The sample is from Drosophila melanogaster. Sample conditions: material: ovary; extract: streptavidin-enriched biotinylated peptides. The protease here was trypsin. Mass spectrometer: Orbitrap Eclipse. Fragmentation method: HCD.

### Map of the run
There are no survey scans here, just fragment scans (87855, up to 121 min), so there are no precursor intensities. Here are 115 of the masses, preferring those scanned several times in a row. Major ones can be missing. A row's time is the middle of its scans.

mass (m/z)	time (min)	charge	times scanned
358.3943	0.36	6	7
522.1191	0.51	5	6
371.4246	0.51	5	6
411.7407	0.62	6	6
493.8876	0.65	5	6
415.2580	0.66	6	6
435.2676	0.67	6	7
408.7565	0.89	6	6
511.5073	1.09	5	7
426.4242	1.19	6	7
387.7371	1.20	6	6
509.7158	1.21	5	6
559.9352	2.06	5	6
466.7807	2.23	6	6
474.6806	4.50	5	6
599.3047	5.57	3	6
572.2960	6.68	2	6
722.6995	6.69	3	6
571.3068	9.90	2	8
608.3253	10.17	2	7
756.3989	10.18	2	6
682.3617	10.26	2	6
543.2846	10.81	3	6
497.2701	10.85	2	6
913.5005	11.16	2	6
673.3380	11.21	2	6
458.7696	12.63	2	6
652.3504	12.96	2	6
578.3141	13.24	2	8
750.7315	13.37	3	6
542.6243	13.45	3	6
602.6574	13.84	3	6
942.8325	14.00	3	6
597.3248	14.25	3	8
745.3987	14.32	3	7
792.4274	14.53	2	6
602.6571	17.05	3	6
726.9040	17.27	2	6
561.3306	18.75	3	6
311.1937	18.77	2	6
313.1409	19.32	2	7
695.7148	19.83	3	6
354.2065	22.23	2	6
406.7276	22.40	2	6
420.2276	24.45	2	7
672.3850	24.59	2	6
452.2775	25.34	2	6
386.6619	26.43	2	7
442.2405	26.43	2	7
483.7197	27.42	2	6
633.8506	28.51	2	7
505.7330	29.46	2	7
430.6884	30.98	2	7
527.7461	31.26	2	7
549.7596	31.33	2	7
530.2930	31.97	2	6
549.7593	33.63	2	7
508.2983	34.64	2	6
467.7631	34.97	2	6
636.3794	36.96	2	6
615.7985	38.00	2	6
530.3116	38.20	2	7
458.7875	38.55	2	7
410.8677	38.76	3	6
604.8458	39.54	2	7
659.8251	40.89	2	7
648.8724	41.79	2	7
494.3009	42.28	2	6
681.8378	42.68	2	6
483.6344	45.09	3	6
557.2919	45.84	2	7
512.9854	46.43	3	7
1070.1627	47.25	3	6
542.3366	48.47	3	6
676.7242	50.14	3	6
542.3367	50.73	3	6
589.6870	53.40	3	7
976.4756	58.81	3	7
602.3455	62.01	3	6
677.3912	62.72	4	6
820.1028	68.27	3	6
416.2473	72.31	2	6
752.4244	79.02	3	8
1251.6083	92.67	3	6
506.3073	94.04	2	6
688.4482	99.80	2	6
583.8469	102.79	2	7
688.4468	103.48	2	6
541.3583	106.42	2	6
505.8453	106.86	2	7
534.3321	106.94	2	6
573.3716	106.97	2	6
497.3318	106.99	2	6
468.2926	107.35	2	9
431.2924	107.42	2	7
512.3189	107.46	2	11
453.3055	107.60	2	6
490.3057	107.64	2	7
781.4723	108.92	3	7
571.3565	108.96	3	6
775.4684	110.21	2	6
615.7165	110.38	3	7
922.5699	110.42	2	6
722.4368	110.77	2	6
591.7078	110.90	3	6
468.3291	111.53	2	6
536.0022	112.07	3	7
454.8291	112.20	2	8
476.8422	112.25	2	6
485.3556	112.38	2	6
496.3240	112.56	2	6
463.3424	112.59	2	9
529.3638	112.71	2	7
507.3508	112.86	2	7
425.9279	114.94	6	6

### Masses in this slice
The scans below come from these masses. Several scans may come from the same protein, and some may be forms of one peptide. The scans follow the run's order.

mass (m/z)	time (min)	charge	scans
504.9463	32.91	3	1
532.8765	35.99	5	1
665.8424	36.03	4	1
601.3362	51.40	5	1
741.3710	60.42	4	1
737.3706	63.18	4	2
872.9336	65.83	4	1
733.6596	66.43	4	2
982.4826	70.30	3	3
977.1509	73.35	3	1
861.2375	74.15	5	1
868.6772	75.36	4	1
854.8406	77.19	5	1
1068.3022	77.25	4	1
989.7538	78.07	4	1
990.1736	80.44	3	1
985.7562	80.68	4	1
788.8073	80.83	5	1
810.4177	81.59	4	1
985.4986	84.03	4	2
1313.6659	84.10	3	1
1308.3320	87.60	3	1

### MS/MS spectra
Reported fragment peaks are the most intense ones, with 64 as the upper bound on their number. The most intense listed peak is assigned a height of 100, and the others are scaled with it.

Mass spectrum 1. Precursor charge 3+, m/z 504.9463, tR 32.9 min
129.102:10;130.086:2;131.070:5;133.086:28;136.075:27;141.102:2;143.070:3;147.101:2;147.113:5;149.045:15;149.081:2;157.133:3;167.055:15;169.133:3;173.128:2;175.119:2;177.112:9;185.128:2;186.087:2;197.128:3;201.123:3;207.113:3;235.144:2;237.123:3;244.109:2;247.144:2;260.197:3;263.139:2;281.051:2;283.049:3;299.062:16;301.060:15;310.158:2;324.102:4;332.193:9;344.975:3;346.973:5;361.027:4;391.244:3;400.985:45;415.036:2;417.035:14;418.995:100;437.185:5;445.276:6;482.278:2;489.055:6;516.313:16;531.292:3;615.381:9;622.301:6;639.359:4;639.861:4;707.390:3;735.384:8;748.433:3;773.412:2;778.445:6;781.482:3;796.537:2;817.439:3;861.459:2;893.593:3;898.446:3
Suggested sequence: [Carbamidomethyl]-KLYC[Carbamidomethyl]IYVAIGQK (confidence 45%); K[Carbamidomethyl]LYC[Carbamidomethyl]IYVAIGQK (confidence 15%)
The doubt is over which residue is modified.
Fragment assignments (first sequence):
m/z 147.113: y1
m/z 332.193: y3
m/z 445.276: y4
m/z 516.313: y5
m/z 615.381: y6
m/z 778.445: y7
m/z 622.301: b4
m/z 735.384: b5
m/z 898.446: b6
m/z 129.102: y1-H2O
m/z 130.086: y1-NH3
m/z 141.102: b2-H2O(2+)
m/z 707.390: a5
m/z 437.185: int. LYC[Carbamidomethyl]
m/z 136.075: imm(Y)

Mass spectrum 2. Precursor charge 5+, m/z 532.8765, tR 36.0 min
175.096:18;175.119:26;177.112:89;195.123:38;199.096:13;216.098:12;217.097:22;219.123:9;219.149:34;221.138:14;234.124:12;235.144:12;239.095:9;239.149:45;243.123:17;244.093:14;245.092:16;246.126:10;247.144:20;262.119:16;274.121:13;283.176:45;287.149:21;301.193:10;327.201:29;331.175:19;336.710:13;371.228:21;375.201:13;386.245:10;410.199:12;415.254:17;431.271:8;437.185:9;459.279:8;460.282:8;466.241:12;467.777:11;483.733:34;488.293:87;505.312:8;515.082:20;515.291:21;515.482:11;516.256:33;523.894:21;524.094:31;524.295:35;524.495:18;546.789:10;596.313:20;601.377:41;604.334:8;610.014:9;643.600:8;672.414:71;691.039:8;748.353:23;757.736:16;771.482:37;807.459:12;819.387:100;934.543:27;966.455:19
Suggested sequence: FNEAQDESKKLYC[Carbamidomethyl]IYVAIGQKR (confidence 90%)
Fragment assignments:
m/z 175.119: y1
m/z 431.271: y3
m/z 488.293: y4
m/z 601.377: y5
m/z 301.193: y5(2+)
m/z 672.414: y6
m/z 336.710: y6(2+)
m/z 771.482: y7
m/z 386.245: y7(2+)
m/z 934.543: y8
m/z 467.777: y8(2+)
m/z 604.334: y10(2+)
m/z 691.039: y17(3+)
m/z 262.119: b2
m/z 245.092: b2-NH3
m/z 234.124: a2
m/z 437.185: int. LYC[Carbamidomethyl]

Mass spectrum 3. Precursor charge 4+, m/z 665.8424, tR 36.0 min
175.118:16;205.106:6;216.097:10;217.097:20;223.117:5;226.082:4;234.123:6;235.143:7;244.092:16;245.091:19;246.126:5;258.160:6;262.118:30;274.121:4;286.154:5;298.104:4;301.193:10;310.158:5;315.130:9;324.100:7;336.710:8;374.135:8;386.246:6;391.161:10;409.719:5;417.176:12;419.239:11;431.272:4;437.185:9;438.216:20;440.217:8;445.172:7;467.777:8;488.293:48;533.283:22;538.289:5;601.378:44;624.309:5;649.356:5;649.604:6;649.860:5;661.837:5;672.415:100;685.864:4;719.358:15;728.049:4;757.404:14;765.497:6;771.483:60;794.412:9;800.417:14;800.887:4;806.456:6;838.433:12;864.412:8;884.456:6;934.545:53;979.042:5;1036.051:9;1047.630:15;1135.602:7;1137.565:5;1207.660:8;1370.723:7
Same neutral mass as scan 2, in a different charge state and at about the same time. The peaks in common include that scan's y5, y5(2+), y6, y6(2+), y7, y7(2+), y8 and y8(2+).
Suggested sequence: FNEAQDESKKLYC[Carbamidomethyl]IYVAIGQKR (confidence 99%)
Fragment assignments:
m/z 175.118: y1
m/z 431.272: y3
m/z 488.293: y4
m/z 601.378: y5
m/z 301.193: y5(2+)
m/z 672.415: y6
m/z 336.710: y6(2+)
m/z 771.483: y7
m/z 386.246: y7(2+)
m/z 934.545: y8
m/z 467.777: y8(2+)
m/z 1047.630: y9
m/z 1207.660: y10
m/z 1370.723: y11
m/z 685.864: y11(2+)
m/z 806.456: y13(2+)
m/z 1036.051: y17(2+)
m/z 1135.602: y19(2+)
m/z 757.404: y19(3+)
m/z 800.417: y20(3+)
m/z 838.433: y21(3+)
m/z 262.118: b2
m/z 391.161: b3
m/z 245.091: b2-NH3
m/z 374.135: b3-NH3
m/z 445.172: b4-NH3
m/z 234.123: a2
m/z 216.097: int. NE-CO
m/z 226.082: int. NE-H2O
m/z 244.092: int. NE
m/z 246.126: int. C[Carbamidomethyl]I-CO
m/z 274.121: int. C[Carbamidomethyl]I
m/z 315.130: int. NEA
m/z 324.100: int. YC[Carbamidomethyl]
m/z 437.185: int. LYC[Carbamidomethyl]

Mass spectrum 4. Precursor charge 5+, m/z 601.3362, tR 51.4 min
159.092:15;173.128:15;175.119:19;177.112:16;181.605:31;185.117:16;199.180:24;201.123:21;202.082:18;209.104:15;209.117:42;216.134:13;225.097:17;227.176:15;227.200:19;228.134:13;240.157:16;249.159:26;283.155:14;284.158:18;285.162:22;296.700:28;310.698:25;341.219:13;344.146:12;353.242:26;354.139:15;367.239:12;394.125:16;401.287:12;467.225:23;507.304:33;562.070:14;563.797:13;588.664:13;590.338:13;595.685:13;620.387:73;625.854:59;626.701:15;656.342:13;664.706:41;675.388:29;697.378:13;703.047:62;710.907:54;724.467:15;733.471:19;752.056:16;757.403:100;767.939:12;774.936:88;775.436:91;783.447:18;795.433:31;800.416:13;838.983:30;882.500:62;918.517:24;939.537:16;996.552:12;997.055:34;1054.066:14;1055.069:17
Suggested sequence: GKHALIIYDDLSKQAVAYRQMSLLLR (confidence 99%)
Fragment assignments:
m/z 175.119: y1
m/z 401.287: y3
m/z 590.338: y9(2+)
m/z 625.854: y10(2+)
m/z 675.388: y11(2+)
m/z 710.907: y12(2+)
m/z 774.936: y13(2+)
m/z 838.983: y14(2+)
m/z 882.500: y15(2+)
m/z 588.664: y15(3+)
m/z 996.552: y17(2+)
m/z 664.706: y17(3+)
m/z 1054.066: y18(2+)
m/z 703.047: y18(3+)
m/z 757.403: y19(3+)
m/z 507.304: b5
m/z 620.387: b6
m/z 310.698: b6(2+)
m/z 733.471: b7
m/z 367.239: b7(2+)
m/z 563.797: b10(2+)
m/z 173.128: int. LS-CO
m/z 199.180: int. LI-CO
m/z 201.123: int. LS
m/z 209.104: int. HA
m/z 216.134: int. SK
m/z 227.176: int. LI
m/z 344.146: int. DDL
m/z 394.125: int. YDD
m/z 775.436: y13(2+) 13C

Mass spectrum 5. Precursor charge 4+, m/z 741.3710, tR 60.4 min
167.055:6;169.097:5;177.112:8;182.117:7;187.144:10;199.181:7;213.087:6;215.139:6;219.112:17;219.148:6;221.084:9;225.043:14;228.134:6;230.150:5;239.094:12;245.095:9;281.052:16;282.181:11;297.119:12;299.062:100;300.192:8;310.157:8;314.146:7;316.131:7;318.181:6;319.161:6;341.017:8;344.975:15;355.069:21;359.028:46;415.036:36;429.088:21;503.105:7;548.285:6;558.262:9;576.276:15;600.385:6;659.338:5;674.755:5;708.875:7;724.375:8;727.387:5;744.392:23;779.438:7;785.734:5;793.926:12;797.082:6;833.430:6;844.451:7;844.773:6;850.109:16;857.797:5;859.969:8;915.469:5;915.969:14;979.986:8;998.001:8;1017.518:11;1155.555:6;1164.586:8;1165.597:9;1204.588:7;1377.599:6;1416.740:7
Suggested sequence: QGQYVPM[Oxidation]AIEDQVAVIYC[Carbamidomethyl]GVRGHLDK (confidence 90%)
Fragment assignments:
m/z 1204.588: y10
m/z 659.338: y11(2+)
m/z 1416.740: y12
m/z 708.875: y12(2+)
m/z 744.392: y13(2+)
m/z 793.926: y14(2+)
m/z 915.469: y16(2+)
m/z 979.986: y17(2+)
m/z 314.146: b3
m/z 576.276: b5
m/z 297.119: b3-NH3
m/z 558.262: b5-H2O
m/z 548.285: a5

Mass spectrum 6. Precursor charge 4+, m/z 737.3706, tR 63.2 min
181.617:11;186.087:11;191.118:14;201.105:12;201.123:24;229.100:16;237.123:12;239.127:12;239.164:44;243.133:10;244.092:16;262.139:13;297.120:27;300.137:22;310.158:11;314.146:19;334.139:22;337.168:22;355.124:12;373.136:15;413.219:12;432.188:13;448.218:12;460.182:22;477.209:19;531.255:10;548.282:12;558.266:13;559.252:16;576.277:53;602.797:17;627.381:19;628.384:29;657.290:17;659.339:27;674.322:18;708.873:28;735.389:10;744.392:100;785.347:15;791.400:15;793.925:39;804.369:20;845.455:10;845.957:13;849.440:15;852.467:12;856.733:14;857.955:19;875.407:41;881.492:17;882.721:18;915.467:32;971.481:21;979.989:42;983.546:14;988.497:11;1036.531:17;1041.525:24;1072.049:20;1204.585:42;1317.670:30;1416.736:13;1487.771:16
Against scan 5, the neutral mass is about 16.00 Da lighter. The peaks in common include scan 5's y10, y11(2+), y12, y12(2+), y13(2+), y14(2+), y16(2+) and y17(2+).
Suggested sequence: QGQYVPMAIEDQVAVIYC[Carbamidomethyl]GVRGHLDK (confidence 99%)
Fragment assignments:
m/z 262.139: y2
m/z 881.492: y8
m/z 1041.525: y9
m/z 1204.585: y10
m/z 602.797: y10(2+)
m/z 1317.670: y11
m/z 659.339: y11(2+)
m/z 1416.736: y12
m/z 708.873: y12(2+)
m/z 1487.771: y13
m/z 744.392: y13(2+)
m/z 793.925: y14(2+)
m/z 857.955: y15(2+)
m/z 915.467: y16(2+)
m/z 979.989: y17(2+)
m/z 1036.531: y18(2+)
m/z 1072.049: y19(2+)
m/z 186.087: b2
m/z 314.146: b3
m/z 477.209: b4
m/z 576.277: b5
m/z 804.369: b7
m/z 875.407: b8
m/z 988.497: b9
m/z 735.389: y13-H2O(2+)
m/z 849.440: y15-NH3(2+)
m/z 297.120: b3-NH3
m/z 460.182: b4-NH3
m/z 558.266: b5-H2O
m/z 559.252: b5-NH3
m/z 548.282: a5
m/z 201.105: int. PM-CO
m/z 229.100: int. PM
m/z 243.133: int. IE
m/z 244.092: int. DQ
m/z 300.137: int. PMA
m/z 355.124: int. EDQ-H2O
m/z 373.136: int. EDQ
m/z 413.219: int. PMAI
m/z 448.218: int. GQYV
m/z 657.290: int. PMAIED

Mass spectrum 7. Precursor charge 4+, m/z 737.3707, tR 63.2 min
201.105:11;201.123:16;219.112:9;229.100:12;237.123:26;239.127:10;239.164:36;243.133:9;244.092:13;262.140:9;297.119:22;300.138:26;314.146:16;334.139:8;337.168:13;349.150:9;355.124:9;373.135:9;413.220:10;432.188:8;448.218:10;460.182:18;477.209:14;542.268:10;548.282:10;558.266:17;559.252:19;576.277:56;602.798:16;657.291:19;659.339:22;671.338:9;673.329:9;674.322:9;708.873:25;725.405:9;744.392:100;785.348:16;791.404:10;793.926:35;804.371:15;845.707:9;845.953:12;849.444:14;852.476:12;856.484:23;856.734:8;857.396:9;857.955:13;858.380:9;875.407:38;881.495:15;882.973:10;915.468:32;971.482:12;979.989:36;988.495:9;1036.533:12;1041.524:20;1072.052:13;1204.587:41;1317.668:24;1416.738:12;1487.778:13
The same precursor as scan 6 and at about the same time. Shared peaks include scan 6's y13, y13(2+), y14(2+), y15(2+), y16(2+), y17(2+), y18(2+) and y19(2+).
Suggested sequence: QGQYVPMAIEDQVAVIYC[Carbamidomethyl]GVRGHLDK (confidence 99%)
Fragment assignments:
m/z 262.140: y2
m/z 725.405: y6
m/z 881.495: y8
m/z 1041.524: y9
m/z 1204.587: y10
m/z 602.798: y10(2+)
m/z 1317.668: y11
m/z 659.339: y11(2+)
m/z 1416.738: y12
m/z 708.873: y12(2+)
m/z 1487.778: y13
m/z 744.392: y13(2+)
m/z 793.926: y14(2+)
m/z 857.955: y15(2+)
m/z 915.468: y16(2+)
m/z 979.989: y17(2+)
m/z 1036.533: y18(2+)
m/z 1072.052: y19(2+)
m/z 314.146: b3
m/z 477.209: b4
m/z 576.277: b5
m/z 673.329: b6
m/z 804.371: b7
m/z 875.407: b8
m/z 988.495: b9
m/z 849.444: y15-NH3(2+)
m/z 297.119: b3-NH3
m/z 460.182: b4-NH3
m/z 558.266: b5-H2O
m/z 559.252: b5-NH3
m/z 857.396: b8-H2O
m/z 858.380: b8-NH3
m/z 548.282: a5
m/z 201.105: int. PM-CO
m/z 229.100: int. PM
m/z 243.133: int. IE
m/z 244.092: int. DQ
m/z 300.138: int. PMA
m/z 349.150: int. GQY
m/z 355.124: int. EDQ-H2O
m/z 373.135: int. EDQ
m/z 413.220: int. PMAI
m/z 448.218: int. GQYV
m/z 542.268: int. PMAIE
m/z 657.291: int. PMAIED

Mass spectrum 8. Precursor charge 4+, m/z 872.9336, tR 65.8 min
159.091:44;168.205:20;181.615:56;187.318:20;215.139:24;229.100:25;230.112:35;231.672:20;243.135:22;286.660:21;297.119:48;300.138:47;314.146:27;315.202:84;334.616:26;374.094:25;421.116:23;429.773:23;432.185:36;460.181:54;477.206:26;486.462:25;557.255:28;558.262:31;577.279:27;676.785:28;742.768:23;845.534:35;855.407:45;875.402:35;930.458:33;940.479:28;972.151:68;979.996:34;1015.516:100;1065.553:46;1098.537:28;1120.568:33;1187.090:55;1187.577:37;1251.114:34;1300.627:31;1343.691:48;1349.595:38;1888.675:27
Against scan 7, the neutral mass is about 542.25 Da heavier. Shared peaks include scan 7's b3, b4 and b8. Shifted by that mass, divided by the ion's charge: that scan's y11(2+) to 930.458 (y16(2+) here), y12(2+) to 979.996 (y17(2+) here), y13(2+) to 1015.516 (y18(2+) here), y17(2+) to 1251.114 (y22(2+) here).
Suggested sequence: QGQYVPMAIEDQVAVIYC[Carbamidomethyl]GVRGHLDKMDPAK (confidence 90%)
Fragment assignments:
m/z 315.202: y3
m/z 930.458: y16(2+)
m/z 979.996: y17(2+)
m/z 1015.516: y18(2+)
m/z 1251.114: y22(2+)
m/z 314.146: b3
m/z 477.206: b4
m/z 875.402: b8
m/z 1120.568: y20-NH3(2+)
m/z 297.119: b3-NH3
m/z 460.181: b4-NH3
m/z 558.262: b5-H2O
m/z 300.138: int. PMA

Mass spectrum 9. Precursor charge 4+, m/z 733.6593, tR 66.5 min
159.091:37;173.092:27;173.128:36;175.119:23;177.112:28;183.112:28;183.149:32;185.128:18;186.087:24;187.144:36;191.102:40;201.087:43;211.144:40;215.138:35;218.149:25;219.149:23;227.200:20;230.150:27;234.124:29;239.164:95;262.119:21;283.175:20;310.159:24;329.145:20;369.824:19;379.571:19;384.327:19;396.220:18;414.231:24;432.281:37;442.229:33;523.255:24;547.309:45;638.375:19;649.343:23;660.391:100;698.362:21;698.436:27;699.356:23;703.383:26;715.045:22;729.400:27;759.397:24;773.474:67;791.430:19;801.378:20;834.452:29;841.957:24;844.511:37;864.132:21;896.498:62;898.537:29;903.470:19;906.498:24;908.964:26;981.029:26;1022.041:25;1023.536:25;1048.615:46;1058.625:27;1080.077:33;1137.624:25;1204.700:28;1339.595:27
Suggested sequence: ITKFEKEFLQHIKTSEQALLDTIAK (confidence 90%)
Fragment assignments:
m/z 218.149: y2
m/z 432.281: y4
m/z 547.309: y5
m/z 660.391: y6
m/z 773.474: y7
m/z 844.511: y8
m/z 906.498: y23(3+)
m/z 215.138: b2
m/z 1080.077: b18(2+)
m/z 187.144: a2
m/z 729.400: precursor-NH3(4+)
m/z 329.145: int. EQA
m/z 442.229: int. EQAL

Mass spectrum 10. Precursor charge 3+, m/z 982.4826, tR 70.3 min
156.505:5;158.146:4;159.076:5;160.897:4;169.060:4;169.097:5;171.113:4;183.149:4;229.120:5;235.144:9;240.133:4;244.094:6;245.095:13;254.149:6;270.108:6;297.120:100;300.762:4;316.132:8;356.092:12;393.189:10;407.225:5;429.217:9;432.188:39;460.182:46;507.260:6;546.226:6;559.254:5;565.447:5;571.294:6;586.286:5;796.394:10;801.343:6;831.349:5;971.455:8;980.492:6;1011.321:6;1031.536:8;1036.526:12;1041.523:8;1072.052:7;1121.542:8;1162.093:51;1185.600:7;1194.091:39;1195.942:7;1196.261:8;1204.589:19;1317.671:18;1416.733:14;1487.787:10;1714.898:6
Compared with scan 5, this peptide measures about 17.03 Da lighter. Shared peaks include that scan's y10 and y12. Moved by the same mass: that scan's b3 to 297.120, b5 to 559.254.
Suggested sequence: [Gln->pyro-Glu]-QGQYVPM[Oxidation]AIEDQVAVIYC[Carbamidomethyl]GVRGHLDK (confidence 90%)
Fragment assignments:
m/z 1041.523: y9
m/z 1204.589: y10
m/z 1317.671: y11
m/z 1416.733: y12
m/z 1487.787: y13
m/z 1714.898: y15
m/z 1036.526: y18(2+)
m/z 1072.052: y19(2+)
m/z 1194.091: y21(2+)
m/z 169.060: b2
m/z 297.120: b3
m/z 460.182: b4
m/z 559.254: b5
m/z 1162.093: y21-CH4SO(2+)
m/z 432.188: a4
m/z 171.113: int. VA
m/z 229.120: int. LD
m/z 244.094: int. DQ
m/z 245.095: int. PM[Oxidation]
m/z 316.132: int. PM[Oxidation]A
m/z 429.217: int. PM[Oxidation]AI

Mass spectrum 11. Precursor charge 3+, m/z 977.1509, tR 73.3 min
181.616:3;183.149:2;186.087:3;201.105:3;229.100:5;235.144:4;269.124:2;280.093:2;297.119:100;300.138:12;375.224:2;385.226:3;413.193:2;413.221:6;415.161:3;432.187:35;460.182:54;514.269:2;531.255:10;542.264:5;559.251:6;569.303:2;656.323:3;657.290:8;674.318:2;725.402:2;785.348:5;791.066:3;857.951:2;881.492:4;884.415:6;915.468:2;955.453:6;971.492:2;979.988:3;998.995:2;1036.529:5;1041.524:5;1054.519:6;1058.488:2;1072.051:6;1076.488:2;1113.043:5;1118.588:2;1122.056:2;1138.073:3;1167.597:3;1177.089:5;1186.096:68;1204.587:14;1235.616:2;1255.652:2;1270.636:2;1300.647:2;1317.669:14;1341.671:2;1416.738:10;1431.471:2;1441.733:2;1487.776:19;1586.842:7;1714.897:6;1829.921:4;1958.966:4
Against scan 10, the neutral mass is about 16.00 Da lighter. The peaks in common include that scan's y9, y10, y11, y12, y13, y15, y18(2+) and y19(2+). Shifted by that mass, divided by the ion's charge: that scan's y21(2+) to 1186.096.
Suggested sequence: [Gln->pyro-Glu]-QGQYVPMAIEDQVAVIYC[Carbamidomethyl]GVRGHLDK (confidence 99%)
Fragment assignments:
m/z 375.224: y3
m/z 569.303: y5
m/z 725.402: y6
m/z 881.492: y8
m/z 1041.524: y9
m/z 1204.587: y10
m/z 1317.669: y11
m/z 1416.738: y12
m/z 1487.776: y13
m/z 1586.842: y14
m/z 1714.897: y15
m/z 857.951: y15(2+)
m/z 1829.921: y16
m/z 915.468: y16(2+)
m/z 1958.966: y17
m/z 979.988: y17(2+)
m/z 1036.529: y18(2+)
m/z 1072.051: y19(2+)
m/z 1186.096: y21(2+)
m/z 297.119: b3
m/z 460.182: b4
m/z 559.251: b5
m/z 1300.647: y11-NH3
m/z 1177.089: y21-H2O(2+)
m/z 280.093: b3-NH3
m/z 269.124: a3
m/z 432.187: a4
m/z 531.255: a5
m/z 186.087: int. GQ
m/z 201.105: int. PM-CO
m/z 229.100: int. PM
m/z 300.138: int. PMA
m/z 413.221: int. PMAI
m/z 542.264: int. PMAIE
m/z 657.290: int. PMAIED

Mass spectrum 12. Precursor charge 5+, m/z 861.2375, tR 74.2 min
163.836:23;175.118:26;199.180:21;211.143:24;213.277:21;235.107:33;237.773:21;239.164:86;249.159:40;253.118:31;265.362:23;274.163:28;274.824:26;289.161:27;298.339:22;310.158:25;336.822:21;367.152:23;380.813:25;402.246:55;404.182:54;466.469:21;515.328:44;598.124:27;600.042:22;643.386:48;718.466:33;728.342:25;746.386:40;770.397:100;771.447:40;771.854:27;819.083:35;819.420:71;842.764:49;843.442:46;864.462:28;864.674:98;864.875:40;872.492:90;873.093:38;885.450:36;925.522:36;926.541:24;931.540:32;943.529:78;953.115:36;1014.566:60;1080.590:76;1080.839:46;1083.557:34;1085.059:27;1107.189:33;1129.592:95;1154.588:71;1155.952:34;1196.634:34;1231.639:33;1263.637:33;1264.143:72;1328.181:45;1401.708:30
Suggested sequence: AM[Oxidation]KQVAGSM[Oxidation]KLELAQYREVAAFAQFGSDLDAATQQLLNR (confidence 90%)
Fragment assignments:
m/z 175.118: y1
m/z 289.161: y2
m/z 402.246: y3
m/z 515.328: y4
m/z 643.386: y5
m/z 771.447: y6
m/z 872.492: y7
m/z 943.529: y8
m/z 1014.566: y9
m/z 1129.592: y10
m/z 1083.557: b19(2+)
m/z 746.386: b20(3+)
m/z 1154.588: b21(2+)
m/z 819.083: b22(3+)
m/z 1263.637: b23(2+)
m/z 842.764: b23(3+)
m/z 885.450: b24(3+)
m/z 925.522: y8-H2O
m/z 1401.708: b13-H2O
m/z 819.420: b22(3+) 13C
m/z 1264.143: b23(2+) 13C

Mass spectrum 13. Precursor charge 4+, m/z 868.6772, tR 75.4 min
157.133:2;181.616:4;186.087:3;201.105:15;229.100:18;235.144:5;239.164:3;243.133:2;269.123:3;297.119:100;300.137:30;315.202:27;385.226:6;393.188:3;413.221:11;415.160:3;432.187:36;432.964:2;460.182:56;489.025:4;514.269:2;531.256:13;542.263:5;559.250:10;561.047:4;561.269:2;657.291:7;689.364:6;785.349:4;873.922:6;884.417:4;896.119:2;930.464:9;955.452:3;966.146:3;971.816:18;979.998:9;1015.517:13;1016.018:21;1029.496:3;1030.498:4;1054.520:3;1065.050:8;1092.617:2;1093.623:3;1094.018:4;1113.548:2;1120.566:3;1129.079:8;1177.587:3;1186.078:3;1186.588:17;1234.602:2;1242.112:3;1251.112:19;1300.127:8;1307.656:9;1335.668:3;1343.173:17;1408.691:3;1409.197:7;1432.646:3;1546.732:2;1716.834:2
Compared with scan 8, the neutral mass is about 17.03 Da lighter. Recurring here: scan 8's y3, y16(2+), y17(2+), y18(2+) and y22(2+). Shifted by that mass: scan 8's b3 to 297.119, b4 to 460.182.
Suggested sequence: [Gln->pyro-Glu]-QGQYVPMAIEDQVAVIYC[Carbamidomethyl]GVRGHLDKMDPAK (confidence 99%)
Fragment assignments:
m/z 315.202: y3
m/z 561.269: y5
m/z 689.364: y6
m/z 873.922: y15(2+)
m/z 930.464: y16(2+)
m/z 979.998: y17(2+)
m/z 1015.517: y18(2+)
m/z 1065.050: y19(2+)
m/z 1129.079: y20(2+)
m/z 1186.588: y21(2+)
m/z 1251.112: y22(2+)
m/z 1307.656: y23(2+)
m/z 1343.173: y24(2+)
m/z 1408.691: y25(2+)
m/z 971.816: y26(3+)
m/z 297.119: b3
m/z 460.182: b4
m/z 559.250: b5
m/z 1120.566: y20-NH3(2+)
m/z 1177.587: y21-H2O(2+)
m/z 1242.112: y22-H2O(2+)
m/z 269.123: a3
m/z 432.187: a4
m/z 531.256: a5
m/z 186.087: int. GQ
m/z 201.105: int. PM-CO
m/z 229.100: int. PM
m/z 243.133: int. IE
m/z 300.137: int. PMA
m/z 413.221: int. PMAI
m/z 415.160: int. MDPA
m/z 542.263: int. PMAIE
m/z 657.291: int. PMAIED
m/z 1016.018: y18(2+) 13C
m/z 1409.197: y25(2+) 13C

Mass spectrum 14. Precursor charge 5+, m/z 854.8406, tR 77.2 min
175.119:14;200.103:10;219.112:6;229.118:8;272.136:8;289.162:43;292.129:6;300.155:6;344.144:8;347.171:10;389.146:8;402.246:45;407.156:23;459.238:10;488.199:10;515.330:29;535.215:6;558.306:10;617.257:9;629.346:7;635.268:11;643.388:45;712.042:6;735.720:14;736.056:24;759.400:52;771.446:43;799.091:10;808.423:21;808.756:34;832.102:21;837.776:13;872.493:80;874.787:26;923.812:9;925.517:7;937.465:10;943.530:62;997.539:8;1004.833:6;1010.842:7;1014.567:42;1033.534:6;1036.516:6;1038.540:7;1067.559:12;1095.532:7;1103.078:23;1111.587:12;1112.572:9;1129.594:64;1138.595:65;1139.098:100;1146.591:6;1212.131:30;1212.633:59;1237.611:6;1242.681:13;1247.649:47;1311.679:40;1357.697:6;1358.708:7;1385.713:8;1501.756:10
Compared with scan 12, the neutral mass is about 31.98 Da lighter. Shared peaks include scan 12's y3, y4, y5, y6, y7, y8, y9 and y10. Shifted by that mass, divided by the ion's charge: that scan's b19(2+) to 1067.559, b20(3+) to 735.720, b21(2+) to 1138.595, b22(3+) to 808.423, b23(2+) to 1247.649.
Suggested sequence: AMKQVAGSMKLELAQYREVAAFAQFGSDLDAATQQLLNR (confidence 99%)
Fragment assignments:
m/z 175.119: y1
m/z 289.162: y2
m/z 402.246: y3
m/z 515.330: y4
m/z 643.388: y5
m/z 771.446: y6
m/z 872.493: y7
m/z 943.530: y8
m/z 1014.567: y9
m/z 1129.594: y10
m/z 1242.681: y11
m/z 1357.697: y12
m/z 1501.756: y14
m/z 459.238: b4
m/z 558.306: b5
m/z 629.346: b6
m/z 1067.559: b19(2+)
m/z 712.042: b19(3+)
m/z 1103.078: b20(2+)
m/z 735.720: b20(3+)
m/z 1138.595: b21(2+)
m/z 759.400: b21(3+)
m/z 1212.131: b22(2+)
m/z 808.423: b22(3+)
m/z 1247.649: b23(2+)
m/z 832.102: b23(3+)
m/z 1311.679: b24(2+)
m/z 874.787: b24(3+)
m/z 923.812: b25(3+)
m/z 272.136: y2-NH3
m/z 925.517: y8-H2O
m/z 997.539: y9-NH3
m/z 1111.587: y10-H2O
m/z 1112.572: y10-NH3
m/z 200.103: int. AQ
m/z 219.112: int. AF
m/z 229.118: int. EV
m/z 292.129: int. QY
m/z 300.155: int. EVA
m/z 344.144: int. DLD
m/z 347.171: int. FAQ
m/z 407.156: int. FGSD
m/z 736.056: b20(3+) 13C
m/z 808.756: b22(3+) 13C
m/z 1139.098: b21(2+) 13C
m/z 1212.633: b22(2+) 13C
m/z 1358.708: y12 13C

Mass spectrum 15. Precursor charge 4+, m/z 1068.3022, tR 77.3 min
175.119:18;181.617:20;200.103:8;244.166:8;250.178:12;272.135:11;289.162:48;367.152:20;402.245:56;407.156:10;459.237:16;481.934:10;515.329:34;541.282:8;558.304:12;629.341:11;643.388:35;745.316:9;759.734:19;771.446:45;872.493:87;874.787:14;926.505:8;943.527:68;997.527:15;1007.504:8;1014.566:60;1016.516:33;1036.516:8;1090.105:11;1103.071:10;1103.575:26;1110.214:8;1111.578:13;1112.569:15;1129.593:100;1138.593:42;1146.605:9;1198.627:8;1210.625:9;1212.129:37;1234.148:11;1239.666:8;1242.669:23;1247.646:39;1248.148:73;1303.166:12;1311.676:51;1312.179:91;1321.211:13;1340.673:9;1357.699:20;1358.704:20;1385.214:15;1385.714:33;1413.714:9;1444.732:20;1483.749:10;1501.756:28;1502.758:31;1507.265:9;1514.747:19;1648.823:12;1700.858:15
The same neutral mass as scan 14, in a different charge state and at about the same time. Shared peaks include that scan's y6, y7, y8, y9, y10, y11, y12 and y14.
Suggested sequence: AMKQVAGSMKLELAQYREVAAFAQFGSDLDAATQQLLNR (confidence 99%)
Fragment assignments:
m/z 175.119: y1
m/z 289.162: y2
m/z 402.245: y3
m/z 515.329: y4
m/z 643.388: y5
m/z 771.446: y6
m/z 872.493: y7
m/z 943.527: y8
m/z 1014.566: y9
m/z 1129.593: y10
m/z 1242.669: y11
m/z 1357.699: y12
m/z 1444.732: y13
m/z 1501.756: y14
m/z 1648.823: y15
m/z 459.237: b4
m/z 558.304: b5
m/z 629.341: b6
m/z 1103.071: b20(2+)
m/z 1138.593: b21(2+)
m/z 1212.129: b22(2+)
m/z 1247.646: b23(2+)
m/z 1311.676: b24(2+)
m/z 874.787: b24(3+)
m/z 1385.214: b25(2+)
m/z 1413.714: b26(2+)
m/z 1514.747: b28(2+)
m/z 272.135: y2-NH3
m/z 926.505: y8-NH3
m/z 1111.578: y10-H2O
m/z 1112.569: y10-NH3
m/z 1340.673: y12-NH3
m/z 1483.749: y14-H2O
m/z 541.282: b5-NH3
m/z 1303.166: b24-NH3(2+)
m/z 200.103: int. AQ
m/z 407.156: int. FGSD
m/z 1248.148: b23(2+) 13C
m/z 1312.179: b24(2+) 13C
m/z 1358.704: y12 13C
m/z 1385.714: b25(2+) 13C
m/z 1502.758: y14 13C

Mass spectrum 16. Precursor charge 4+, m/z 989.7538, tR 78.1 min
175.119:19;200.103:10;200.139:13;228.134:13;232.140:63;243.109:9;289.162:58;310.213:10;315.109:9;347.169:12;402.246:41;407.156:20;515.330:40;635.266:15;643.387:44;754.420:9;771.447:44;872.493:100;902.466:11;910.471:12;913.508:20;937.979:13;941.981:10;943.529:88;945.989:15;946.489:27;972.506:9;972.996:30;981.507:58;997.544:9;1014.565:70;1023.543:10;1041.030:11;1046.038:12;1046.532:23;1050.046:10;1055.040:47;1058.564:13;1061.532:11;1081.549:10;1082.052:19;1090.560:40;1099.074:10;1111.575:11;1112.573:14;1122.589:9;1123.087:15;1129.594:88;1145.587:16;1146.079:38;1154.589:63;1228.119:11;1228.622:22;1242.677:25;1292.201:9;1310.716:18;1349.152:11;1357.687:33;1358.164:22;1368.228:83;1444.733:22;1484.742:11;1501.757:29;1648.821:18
Against scan 12, this peptide measures about 346.17 Da lighter. The peaks in common include scan 12's y3, y4, y5, y6, y7, y8, y9 and y10. Moved by the same mass, divided by the ion's charge: that scan's b19(2+) to 910.471 (b16(2+) here), b21(2+) to 981.507 (b18(2+) here), b23(2+) to 1090.560 (b20(2+) here).
Suggested sequence: QVAGSM[Oxidation]KLELAQYREVAAFAQFGSDLDAATQQLLNR (confidence 99%)
Fragment assignments:
m/z 175.119: y1
m/z 289.162: y2
m/z 402.246: y3
m/z 515.330: y4
m/z 643.387: y5
m/z 771.447: y6
m/z 872.493: y7
m/z 943.529: y8
m/z 1014.565: y9
m/z 1129.594: y10
m/z 1242.677: y11
m/z 1444.733: y13
m/z 1501.757: y14
m/z 1648.821: y15
m/z 228.134: b2
m/z 910.471: b16(2+)
m/z 945.989: b17(2+)
m/z 981.507: b18(2+)
m/z 1055.040: b19(2+)
m/z 1090.560: b20(2+)
m/z 1154.589: b21(2+)
m/z 1228.119: b22(2+)
m/z 754.420: y6-NH3
m/z 997.544: y9-NH3
m/z 1111.575: y10-H2O
m/z 1112.573: y10-NH3
m/z 1484.742: y14-NH3
m/z 972.506: b18-H2O(2+)
m/z 972.996: b18-NH3(2+)
m/z 1046.038: b19-H2O(2+)
m/z 1046.532: b19-NH3(2+)
m/z 1081.549: b20-H2O(2+)
m/z 1082.052: b20-NH3(2+)
m/z 1145.587: b21-H2O(2+)
m/z 1146.079: b21-NH3(2+)
m/z 1349.152: b25-NH3(2+)
m/z 200.139: a2
m/z 200.103: int. AQ
m/z 347.169: int. FAQ
m/z 407.156: int. FGSD
m/z 946.489: b17(2+) 13C
m/z 1228.622: b22(2+) 13C

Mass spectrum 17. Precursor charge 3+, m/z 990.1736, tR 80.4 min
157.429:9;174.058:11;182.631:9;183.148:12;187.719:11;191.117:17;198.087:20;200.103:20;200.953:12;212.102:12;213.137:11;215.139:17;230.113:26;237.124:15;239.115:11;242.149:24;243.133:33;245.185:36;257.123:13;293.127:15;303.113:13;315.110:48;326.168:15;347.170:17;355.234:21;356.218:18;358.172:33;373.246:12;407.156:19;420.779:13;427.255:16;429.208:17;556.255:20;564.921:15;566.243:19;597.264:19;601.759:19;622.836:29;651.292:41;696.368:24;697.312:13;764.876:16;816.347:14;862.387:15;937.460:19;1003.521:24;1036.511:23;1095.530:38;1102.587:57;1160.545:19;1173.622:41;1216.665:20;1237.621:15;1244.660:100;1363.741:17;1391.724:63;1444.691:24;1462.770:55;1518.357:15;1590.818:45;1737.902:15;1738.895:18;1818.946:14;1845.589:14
Suggested sequence: LELAQYREVAAFAQFGSDLDAATQQLL (confidence 99%)
Fragment assignments:
m/z 245.185: y2
m/z 373.246: y3
m/z 243.133: b2
m/z 356.218: b3
m/z 427.255: b4
m/z 1003.521: b8
m/z 1102.587: b9
m/z 1173.622: b10
m/z 1244.660: b11
m/z 622.836: b11(2+)
m/z 1391.724: b12
m/z 696.368: b12(2+)
m/z 1462.770: b13
m/z 1590.818: b14
m/z 1737.902: b15
m/z 355.234: y3-H2O
m/z 215.139: a2
m/z 1216.665: a11
m/z 1363.741: a12
m/z 200.103: int. AQ
m/z 212.102: int. TQ-H2O
m/z 230.113: int. TQ
m/z 242.149: int. QL
m/z 257.123: int. QQ
m/z 347.170: int. FAQ
m/z 358.172: int. TQQ
m/z 407.156: int. FGSD
m/z 429.208: int. ATQQ
m/z 1738.895: b15 13C

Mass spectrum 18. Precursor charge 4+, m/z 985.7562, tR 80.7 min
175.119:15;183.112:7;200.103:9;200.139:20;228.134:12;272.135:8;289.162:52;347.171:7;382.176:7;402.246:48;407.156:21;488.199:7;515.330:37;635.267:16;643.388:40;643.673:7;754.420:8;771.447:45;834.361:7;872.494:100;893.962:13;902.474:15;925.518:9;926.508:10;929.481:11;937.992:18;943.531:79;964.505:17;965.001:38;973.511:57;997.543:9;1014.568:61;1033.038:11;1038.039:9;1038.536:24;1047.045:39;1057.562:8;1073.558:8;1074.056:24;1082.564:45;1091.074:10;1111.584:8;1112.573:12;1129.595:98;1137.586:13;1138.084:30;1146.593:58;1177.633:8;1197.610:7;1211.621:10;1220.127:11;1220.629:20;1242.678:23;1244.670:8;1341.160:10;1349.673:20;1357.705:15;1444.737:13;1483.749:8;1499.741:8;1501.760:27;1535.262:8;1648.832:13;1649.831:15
Against scan 16, the neutral mass is about 15.99 Da lighter. Shared peaks include that scan's y7, y8, y9, y10, y11, y13, y14 and y15. Moved by the same mass, divided by the ion's charge: that scan's b16(2+) to 902.474, b17(2+) to 937.992, b18(2+) to 973.511, b19(2+) to 1047.045, b20(2+) to 1082.564.
Suggested sequence: QVAGSMKLELAQYREVAAFAQFGSDLDAATQQLLNR (confidence 99%)
Fragment assignments:
m/z 175.119: y1
m/z 289.162: y2
m/z 402.246: y3
m/z 515.330: y4
m/z 643.388: y5
m/z 771.447: y6
m/z 872.494: y7
m/z 943.531: y8
m/z 1014.568: y9
m/z 1129.595: y10
m/z 1242.678: y11
m/z 1357.705: y12
m/z 1444.737: y13
m/z 1501.760: y14
m/z 1648.832: y15
m/z 228.134: b2
m/z 1057.562: b10
m/z 902.474: b16(2+)
m/z 937.992: b17(2+)
m/z 973.511: b18(2+)
m/z 1047.045: b19(2+)
m/z 1082.564: b20(2+)
m/z 1146.593: b21(2+)
m/z 1220.127: b22(2+)
m/z 1349.673: b25(2+)
m/z 272.135: y2-NH3
m/z 754.420: y6-NH3
m/z 925.518: y8-H2O
m/z 926.508: y8-NH3
m/z 997.543: y9-NH3
m/z 1112.573: y10-NH3
m/z 1483.749: y14-H2O
m/z 1111.584: b11-NH3
m/z 893.962: b16-NH3(2+)
m/z 929.481: b17-NH3(2+)
m/z 964.505: b18-H2O(2+)
m/z 965.001: b18-NH3(2+)
m/z 1038.039: b19-H2O(2+)
m/z 1038.536: b19-NH3(2+)
m/z 1073.558: b20-H2O(2+)
m/z 1074.056: b20-NH3(2+)
m/z 1137.586: b21-H2O(2+)
m/z 1138.084: b21-NH3(2+)
m/z 1211.621: b22-NH3(2+)
m/z 1341.160: b25-NH3(2+)
m/z 200.139: a2
m/z 200.103: int. AQ
m/z 347.171: int. FAQ
m/z 407.156: int. FGSD
m/z 1220.629: b22(2+) 13C
m/z 1649.831: y15 13C

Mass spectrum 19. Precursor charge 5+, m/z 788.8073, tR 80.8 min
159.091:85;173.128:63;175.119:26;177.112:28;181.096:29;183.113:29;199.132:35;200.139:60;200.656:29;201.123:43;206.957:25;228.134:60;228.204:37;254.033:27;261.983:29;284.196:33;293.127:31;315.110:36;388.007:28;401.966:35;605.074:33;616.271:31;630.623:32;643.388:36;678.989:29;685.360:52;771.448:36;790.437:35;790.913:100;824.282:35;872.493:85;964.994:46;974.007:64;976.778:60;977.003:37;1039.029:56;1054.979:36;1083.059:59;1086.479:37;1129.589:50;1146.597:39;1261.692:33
The same neutral mass as scan 18, at another charge and at about the same time. The peaks in common include that scan's b2, b21(2+), y1, y5, y6, y7 and y10.
Suggested sequence: QVAGSMKLELAQYREVAAFAQFGSDLDAATQQLLNR (confidence 60%)
Fragment assignments:
m/z 175.119: y1
m/z 643.388: y5
m/z 771.448: y6
m/z 872.493: y7
m/z 1129.589: y10
m/z 228.134: b2
m/z 1146.597: b21(2+)
m/z 964.994: b18-NH3(2+)
m/z 200.139: a2

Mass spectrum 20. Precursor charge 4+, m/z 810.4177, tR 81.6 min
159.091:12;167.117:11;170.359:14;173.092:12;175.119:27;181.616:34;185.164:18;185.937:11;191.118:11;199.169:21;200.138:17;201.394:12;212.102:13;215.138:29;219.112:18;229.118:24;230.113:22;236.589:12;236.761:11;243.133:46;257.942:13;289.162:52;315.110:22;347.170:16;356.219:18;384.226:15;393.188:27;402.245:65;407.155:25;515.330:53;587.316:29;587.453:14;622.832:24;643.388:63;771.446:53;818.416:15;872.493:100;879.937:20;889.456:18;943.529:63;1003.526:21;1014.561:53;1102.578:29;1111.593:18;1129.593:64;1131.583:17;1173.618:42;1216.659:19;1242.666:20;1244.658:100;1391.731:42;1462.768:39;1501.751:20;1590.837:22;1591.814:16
Relative to scan 17, this peptide measures about 270.14 Da heavier. The peaks in common include that scan's b8, b9, b10, b11, b11(2+), b12, b13 and b14. Moved by the same mass: that scan's y2 to 515.330 (y4 here), y3 to 643.388 (y5 here).
Suggested sequence: LELAQYREVAAFAQFGSDLDAATQQLLNR (confidence 99%)
Fragment assignments:
m/z 175.119: y1
m/z 289.162: y2
m/z 402.245: y3
m/z 515.330: y4
m/z 643.388: y5
m/z 771.446: y6
m/z 872.493: y7
m/z 943.529: y8
m/z 1014.561: y9
m/z 1129.593: y10
m/z 1242.666: y11
m/z 1501.751: y14
m/z 243.133: b2
m/z 356.219: b3
m/z 1003.526: b8
m/z 1102.578: b9
m/z 1173.618: b10
m/z 587.316: b10(2+)
m/z 1244.658: b11
m/z 622.832: b11(2+)
m/z 1391.731: b12
m/z 1462.768: b13
m/z 1590.837: b14
m/z 1111.593: y10-H2O
m/z 879.937: y16-H2O(2+)
m/z 889.456: b16-NH3(2+)
m/z 215.138: a2
m/z 1216.659: a11
m/z 173.092: int. AT
m/z 191.118: int. AF-CO
m/z 212.102: int. TQ-H2O
m/z 219.112: int. AF
m/z 229.118: int. EV
m/z 230.113: int. TQ
m/z 347.170: int. FAQ
m/z 407.155: int. FGSD

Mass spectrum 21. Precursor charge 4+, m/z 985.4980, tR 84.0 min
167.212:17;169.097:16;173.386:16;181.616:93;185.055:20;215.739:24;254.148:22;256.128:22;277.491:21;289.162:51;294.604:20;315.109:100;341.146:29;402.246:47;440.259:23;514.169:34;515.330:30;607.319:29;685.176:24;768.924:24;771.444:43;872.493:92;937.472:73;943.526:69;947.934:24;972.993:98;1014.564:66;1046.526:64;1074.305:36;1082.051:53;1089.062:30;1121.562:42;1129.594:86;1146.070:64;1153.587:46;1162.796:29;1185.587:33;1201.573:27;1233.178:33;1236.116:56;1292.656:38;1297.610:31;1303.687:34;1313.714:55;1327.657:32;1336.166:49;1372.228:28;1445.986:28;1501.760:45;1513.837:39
Against scan 16, this peptide measures about 17.02 Da lighter. Shared peaks include that scan's y3, y4, y6, y7, y8, y9, y10 and y14. Shifted by that mass, divided by the ion's charge: that scan's b17(2+) to 937.472, b18(2+) to 972.993, b19(2+) to 1046.526, b20(2+) to 1082.051, b21(2+) to 1146.070.
Suggested sequence: [Gln->pyro-Glu]-QVAGSM[Oxidation]KLELAQYREVAAFAQFGSDLDAATQQLLNR (confidence 90%)
Fragment assignments:
m/z 289.162: y2
m/z 402.246: y3
m/z 515.330: y4
m/z 771.444: y6
m/z 872.493: y7
m/z 943.526: y8
m/z 1014.564: y9
m/z 1129.594: y10
m/z 1501.760: y14
m/z 937.472: b17(2+)
m/z 972.993: b18(2+)
m/z 1046.526: b19(2+)
m/z 1082.051: b20(2+)
m/z 1146.070: b21(2+)
m/z 254.148: a3

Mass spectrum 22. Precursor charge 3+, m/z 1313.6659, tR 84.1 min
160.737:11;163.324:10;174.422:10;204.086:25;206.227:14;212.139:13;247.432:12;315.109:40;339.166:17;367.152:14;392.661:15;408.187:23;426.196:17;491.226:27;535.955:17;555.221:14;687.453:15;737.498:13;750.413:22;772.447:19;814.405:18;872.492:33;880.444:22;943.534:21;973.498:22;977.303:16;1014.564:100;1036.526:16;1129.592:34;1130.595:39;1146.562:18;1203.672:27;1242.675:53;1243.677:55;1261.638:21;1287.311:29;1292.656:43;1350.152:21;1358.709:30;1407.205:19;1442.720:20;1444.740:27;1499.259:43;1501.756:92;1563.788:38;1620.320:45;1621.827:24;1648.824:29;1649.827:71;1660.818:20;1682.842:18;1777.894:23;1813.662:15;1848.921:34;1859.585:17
Same neutral mass as scan 21, in a different charge state and at about the same time. Shared peaks include scan 21's y7, y8, y9, y10 and y14.
Suggested sequence: [Gln->pyro-Glu]-QVAGSM[Oxidation]KLELAQYREVAAFAQFGSDLDAATQQLLNR (confidence 90%)
Fragment assignments:
m/z 872.492: y7
m/z 943.534: y8
m/z 1014.564: y9
m/z 1129.592: y10
m/z 1242.675: y11
m/z 1444.740: y13
m/z 1501.756: y14
m/z 1648.824: y15
m/z 339.166: b4
m/z 426.196: b5
m/z 814.405: b8
m/z 408.187: b5-H2O
m/z 555.221: b6-H2O
m/z 750.413: b8-CH4SO
m/z 1130.595: y10 13C
m/z 1243.677: y11 13C

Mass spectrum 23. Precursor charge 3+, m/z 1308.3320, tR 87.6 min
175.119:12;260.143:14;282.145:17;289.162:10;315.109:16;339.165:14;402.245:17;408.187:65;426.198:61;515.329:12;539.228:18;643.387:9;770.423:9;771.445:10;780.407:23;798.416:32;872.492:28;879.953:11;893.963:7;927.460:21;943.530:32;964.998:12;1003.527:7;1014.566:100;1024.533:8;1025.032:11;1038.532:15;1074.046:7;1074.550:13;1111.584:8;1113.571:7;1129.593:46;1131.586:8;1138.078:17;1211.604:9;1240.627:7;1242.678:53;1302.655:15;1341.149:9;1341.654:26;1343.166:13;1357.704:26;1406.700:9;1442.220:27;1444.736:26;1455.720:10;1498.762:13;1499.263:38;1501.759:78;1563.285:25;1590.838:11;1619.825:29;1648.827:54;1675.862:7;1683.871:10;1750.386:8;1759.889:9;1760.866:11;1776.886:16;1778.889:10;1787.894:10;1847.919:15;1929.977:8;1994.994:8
Relative to scan 21, this peptide measures about 15.99 Da lighter. Shared peaks include that scan's y3, y4, y6, y7, y8, y9, y10 and y14. Moved by the same mass, divided by the ion's charge: scan 21's b18(2+) to 964.998, b19(2+) to 1038.532, b20(2+) to 1074.046, b21(2+) to 1138.078.
Suggested sequence: [Gln->pyro-Glu]-QVAGSMKLELAQYREVAAFAQFGSDLDAATQQLLNR (confidence 99%)
Fragment assignments:
m/z 175.119: y1
m/z 289.162: y2
m/z 402.245: y3
m/z 515.329: y4
m/z 643.387: y5
m/z 771.445: y6
m/z 872.492: y7
m/z 943.530: y8
m/z 1014.566: y9
m/z 1129.593: y10
m/z 1242.678: y11
m/z 1357.704: y12
m/z 1444.736: y13
m/z 1501.759: y14
m/z 1648.827: y15
m/z 1776.886: y16
m/z 1847.919: y17
m/z 1994.994: y18
m/z 1406.700: y25(2+)
m/z 1442.220: y26(2+)
m/z 1498.762: y27(2+)
m/z 1563.285: y28(2+)
m/z 1619.825: y29(2+)
m/z 1683.871: y30(2+)
m/z 282.145: b3
m/z 339.165: b4
m/z 426.198: b5
m/z 798.416: b8
m/z 927.460: b9
m/z 1111.584: b11
m/z 893.963: b16(2+)
m/z 964.998: b18(2+)
m/z 1038.532: b19(2+)
m/z 1074.046: b20(2+)
m/z 1138.078: b21(2+)
m/z 1211.604: b22(2+)
m/z 1341.149: b25(2+)
m/z 408.187: b5-H2O
m/z 539.228: b6-H2O
m/z 780.407: b8-H2O
m/z 770.423: a8
m/z 1302.655: precursor-NH3(3+)
m/z 260.143: int. MK
m/z 1074.550: b20(2+) 13C
m/z 1341.654: b25(2+) 13C
m/z 1499.263: y27(2+) 13C

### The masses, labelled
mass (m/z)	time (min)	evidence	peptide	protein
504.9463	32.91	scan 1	[Carbamidomethyl]-KLYC[Carbamidomethyl]IYVAIGQK (only a guess)	blw, if the peptide is right
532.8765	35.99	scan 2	FNEAQDESKKLYC[Carbamidomethyl]IYVAIGQKR	blw
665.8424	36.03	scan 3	FNEAQDESKKLYC[Carbamidomethyl]IYVAIGQKR	blw
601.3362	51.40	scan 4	GKHALIIYDDLSKQAVAYRQMSLLLR	blw
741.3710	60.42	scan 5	QGQYVPM[Oxidation]AIEDQVAVIYC[Carbamidomethyl]GVRGHLDK	blw
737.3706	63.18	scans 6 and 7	QGQYVPMAIEDQVAVIYC[Carbamidomethyl]GVRGHLDK	blw
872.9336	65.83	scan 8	QGQYVPMAIEDQVAVIYC[Carbamidomethyl]GVRGHLDKMDPAK	blw
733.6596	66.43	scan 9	ITKFEKEFLQHIKTSEQALLDTIAK	blw
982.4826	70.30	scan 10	[Gln->pyro-Glu]-QGQYVPM[Oxidation]AIEDQVAVIYC[Carbamidomethyl]GVRGHLDK	blw
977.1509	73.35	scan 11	[Gln->pyro-Glu]-QGQYVPMAIEDQVAVIYC[Carbamidomethyl]GVRGHLDK	blw
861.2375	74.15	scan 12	AM[Oxidation]KQVAGSM[Oxidation]KLELAQYREVAAFAQFGSDLDAATQQLLNR	blw
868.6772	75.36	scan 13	[Gln->pyro-Glu]-QGQYVPMAIEDQVAVIYC[Carbamidomethyl]GVRGHLDKMDPAK	blw
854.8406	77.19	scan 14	AMKQVAGSMKLELAQYREVAAFAQFGSDLDAATQQLLNR	blw
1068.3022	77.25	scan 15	AMKQVAGSMKLELAQYREVAAFAQFGSDLDAATQQLLNR	blw
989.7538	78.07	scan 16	QVAGSM[Oxidation]KLELAQYREVAAFAQFGSDLDAATQQLLNR	blw
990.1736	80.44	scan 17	LELAQYREVAAFAQFGSDLDAATQQLL	blw
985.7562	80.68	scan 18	QVAGSMKLELAQYREVAAFAQFGSDLDAATQQLLNR	blw
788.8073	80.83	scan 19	QVAGSMKLELAQYREVAAFAQFGSDLDAATQQLLNR (uncertain)	blw, if the peptide is right
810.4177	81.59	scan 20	LELAQYREVAAFAQFGSDLDAATQQLLNR	blw
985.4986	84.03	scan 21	[Gln->pyro-Glu]-QVAGSM[Oxidation]KLELAQYREVAAFAQFGSDLDAATQQLLNR	blw
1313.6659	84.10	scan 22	[Gln->pyro-Glu]-QVAGSM[Oxidation]KLELAQYREVAAFAQFGSDLDAATQQLLNR	blw
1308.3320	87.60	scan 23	[Gln->pyro-Glu]-QVAGSMKLELAQYREVAAFAQFGSDLDAATQQLLNR	blw

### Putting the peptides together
- Scans 2, 3, 4, 5, 6, 7, 8, 9, 10, 11, 12, 13, 14, 15, 16, 17, 18, 20, 21, 22 and 23: 9 peptides of ATP synthase subunit alpha, mitochondrial (blw, P35381). These scans cover residues 231-252, 303-328, 424-462 and 472-527 of its 552 residues. Scans 1 and 19 may belong here too.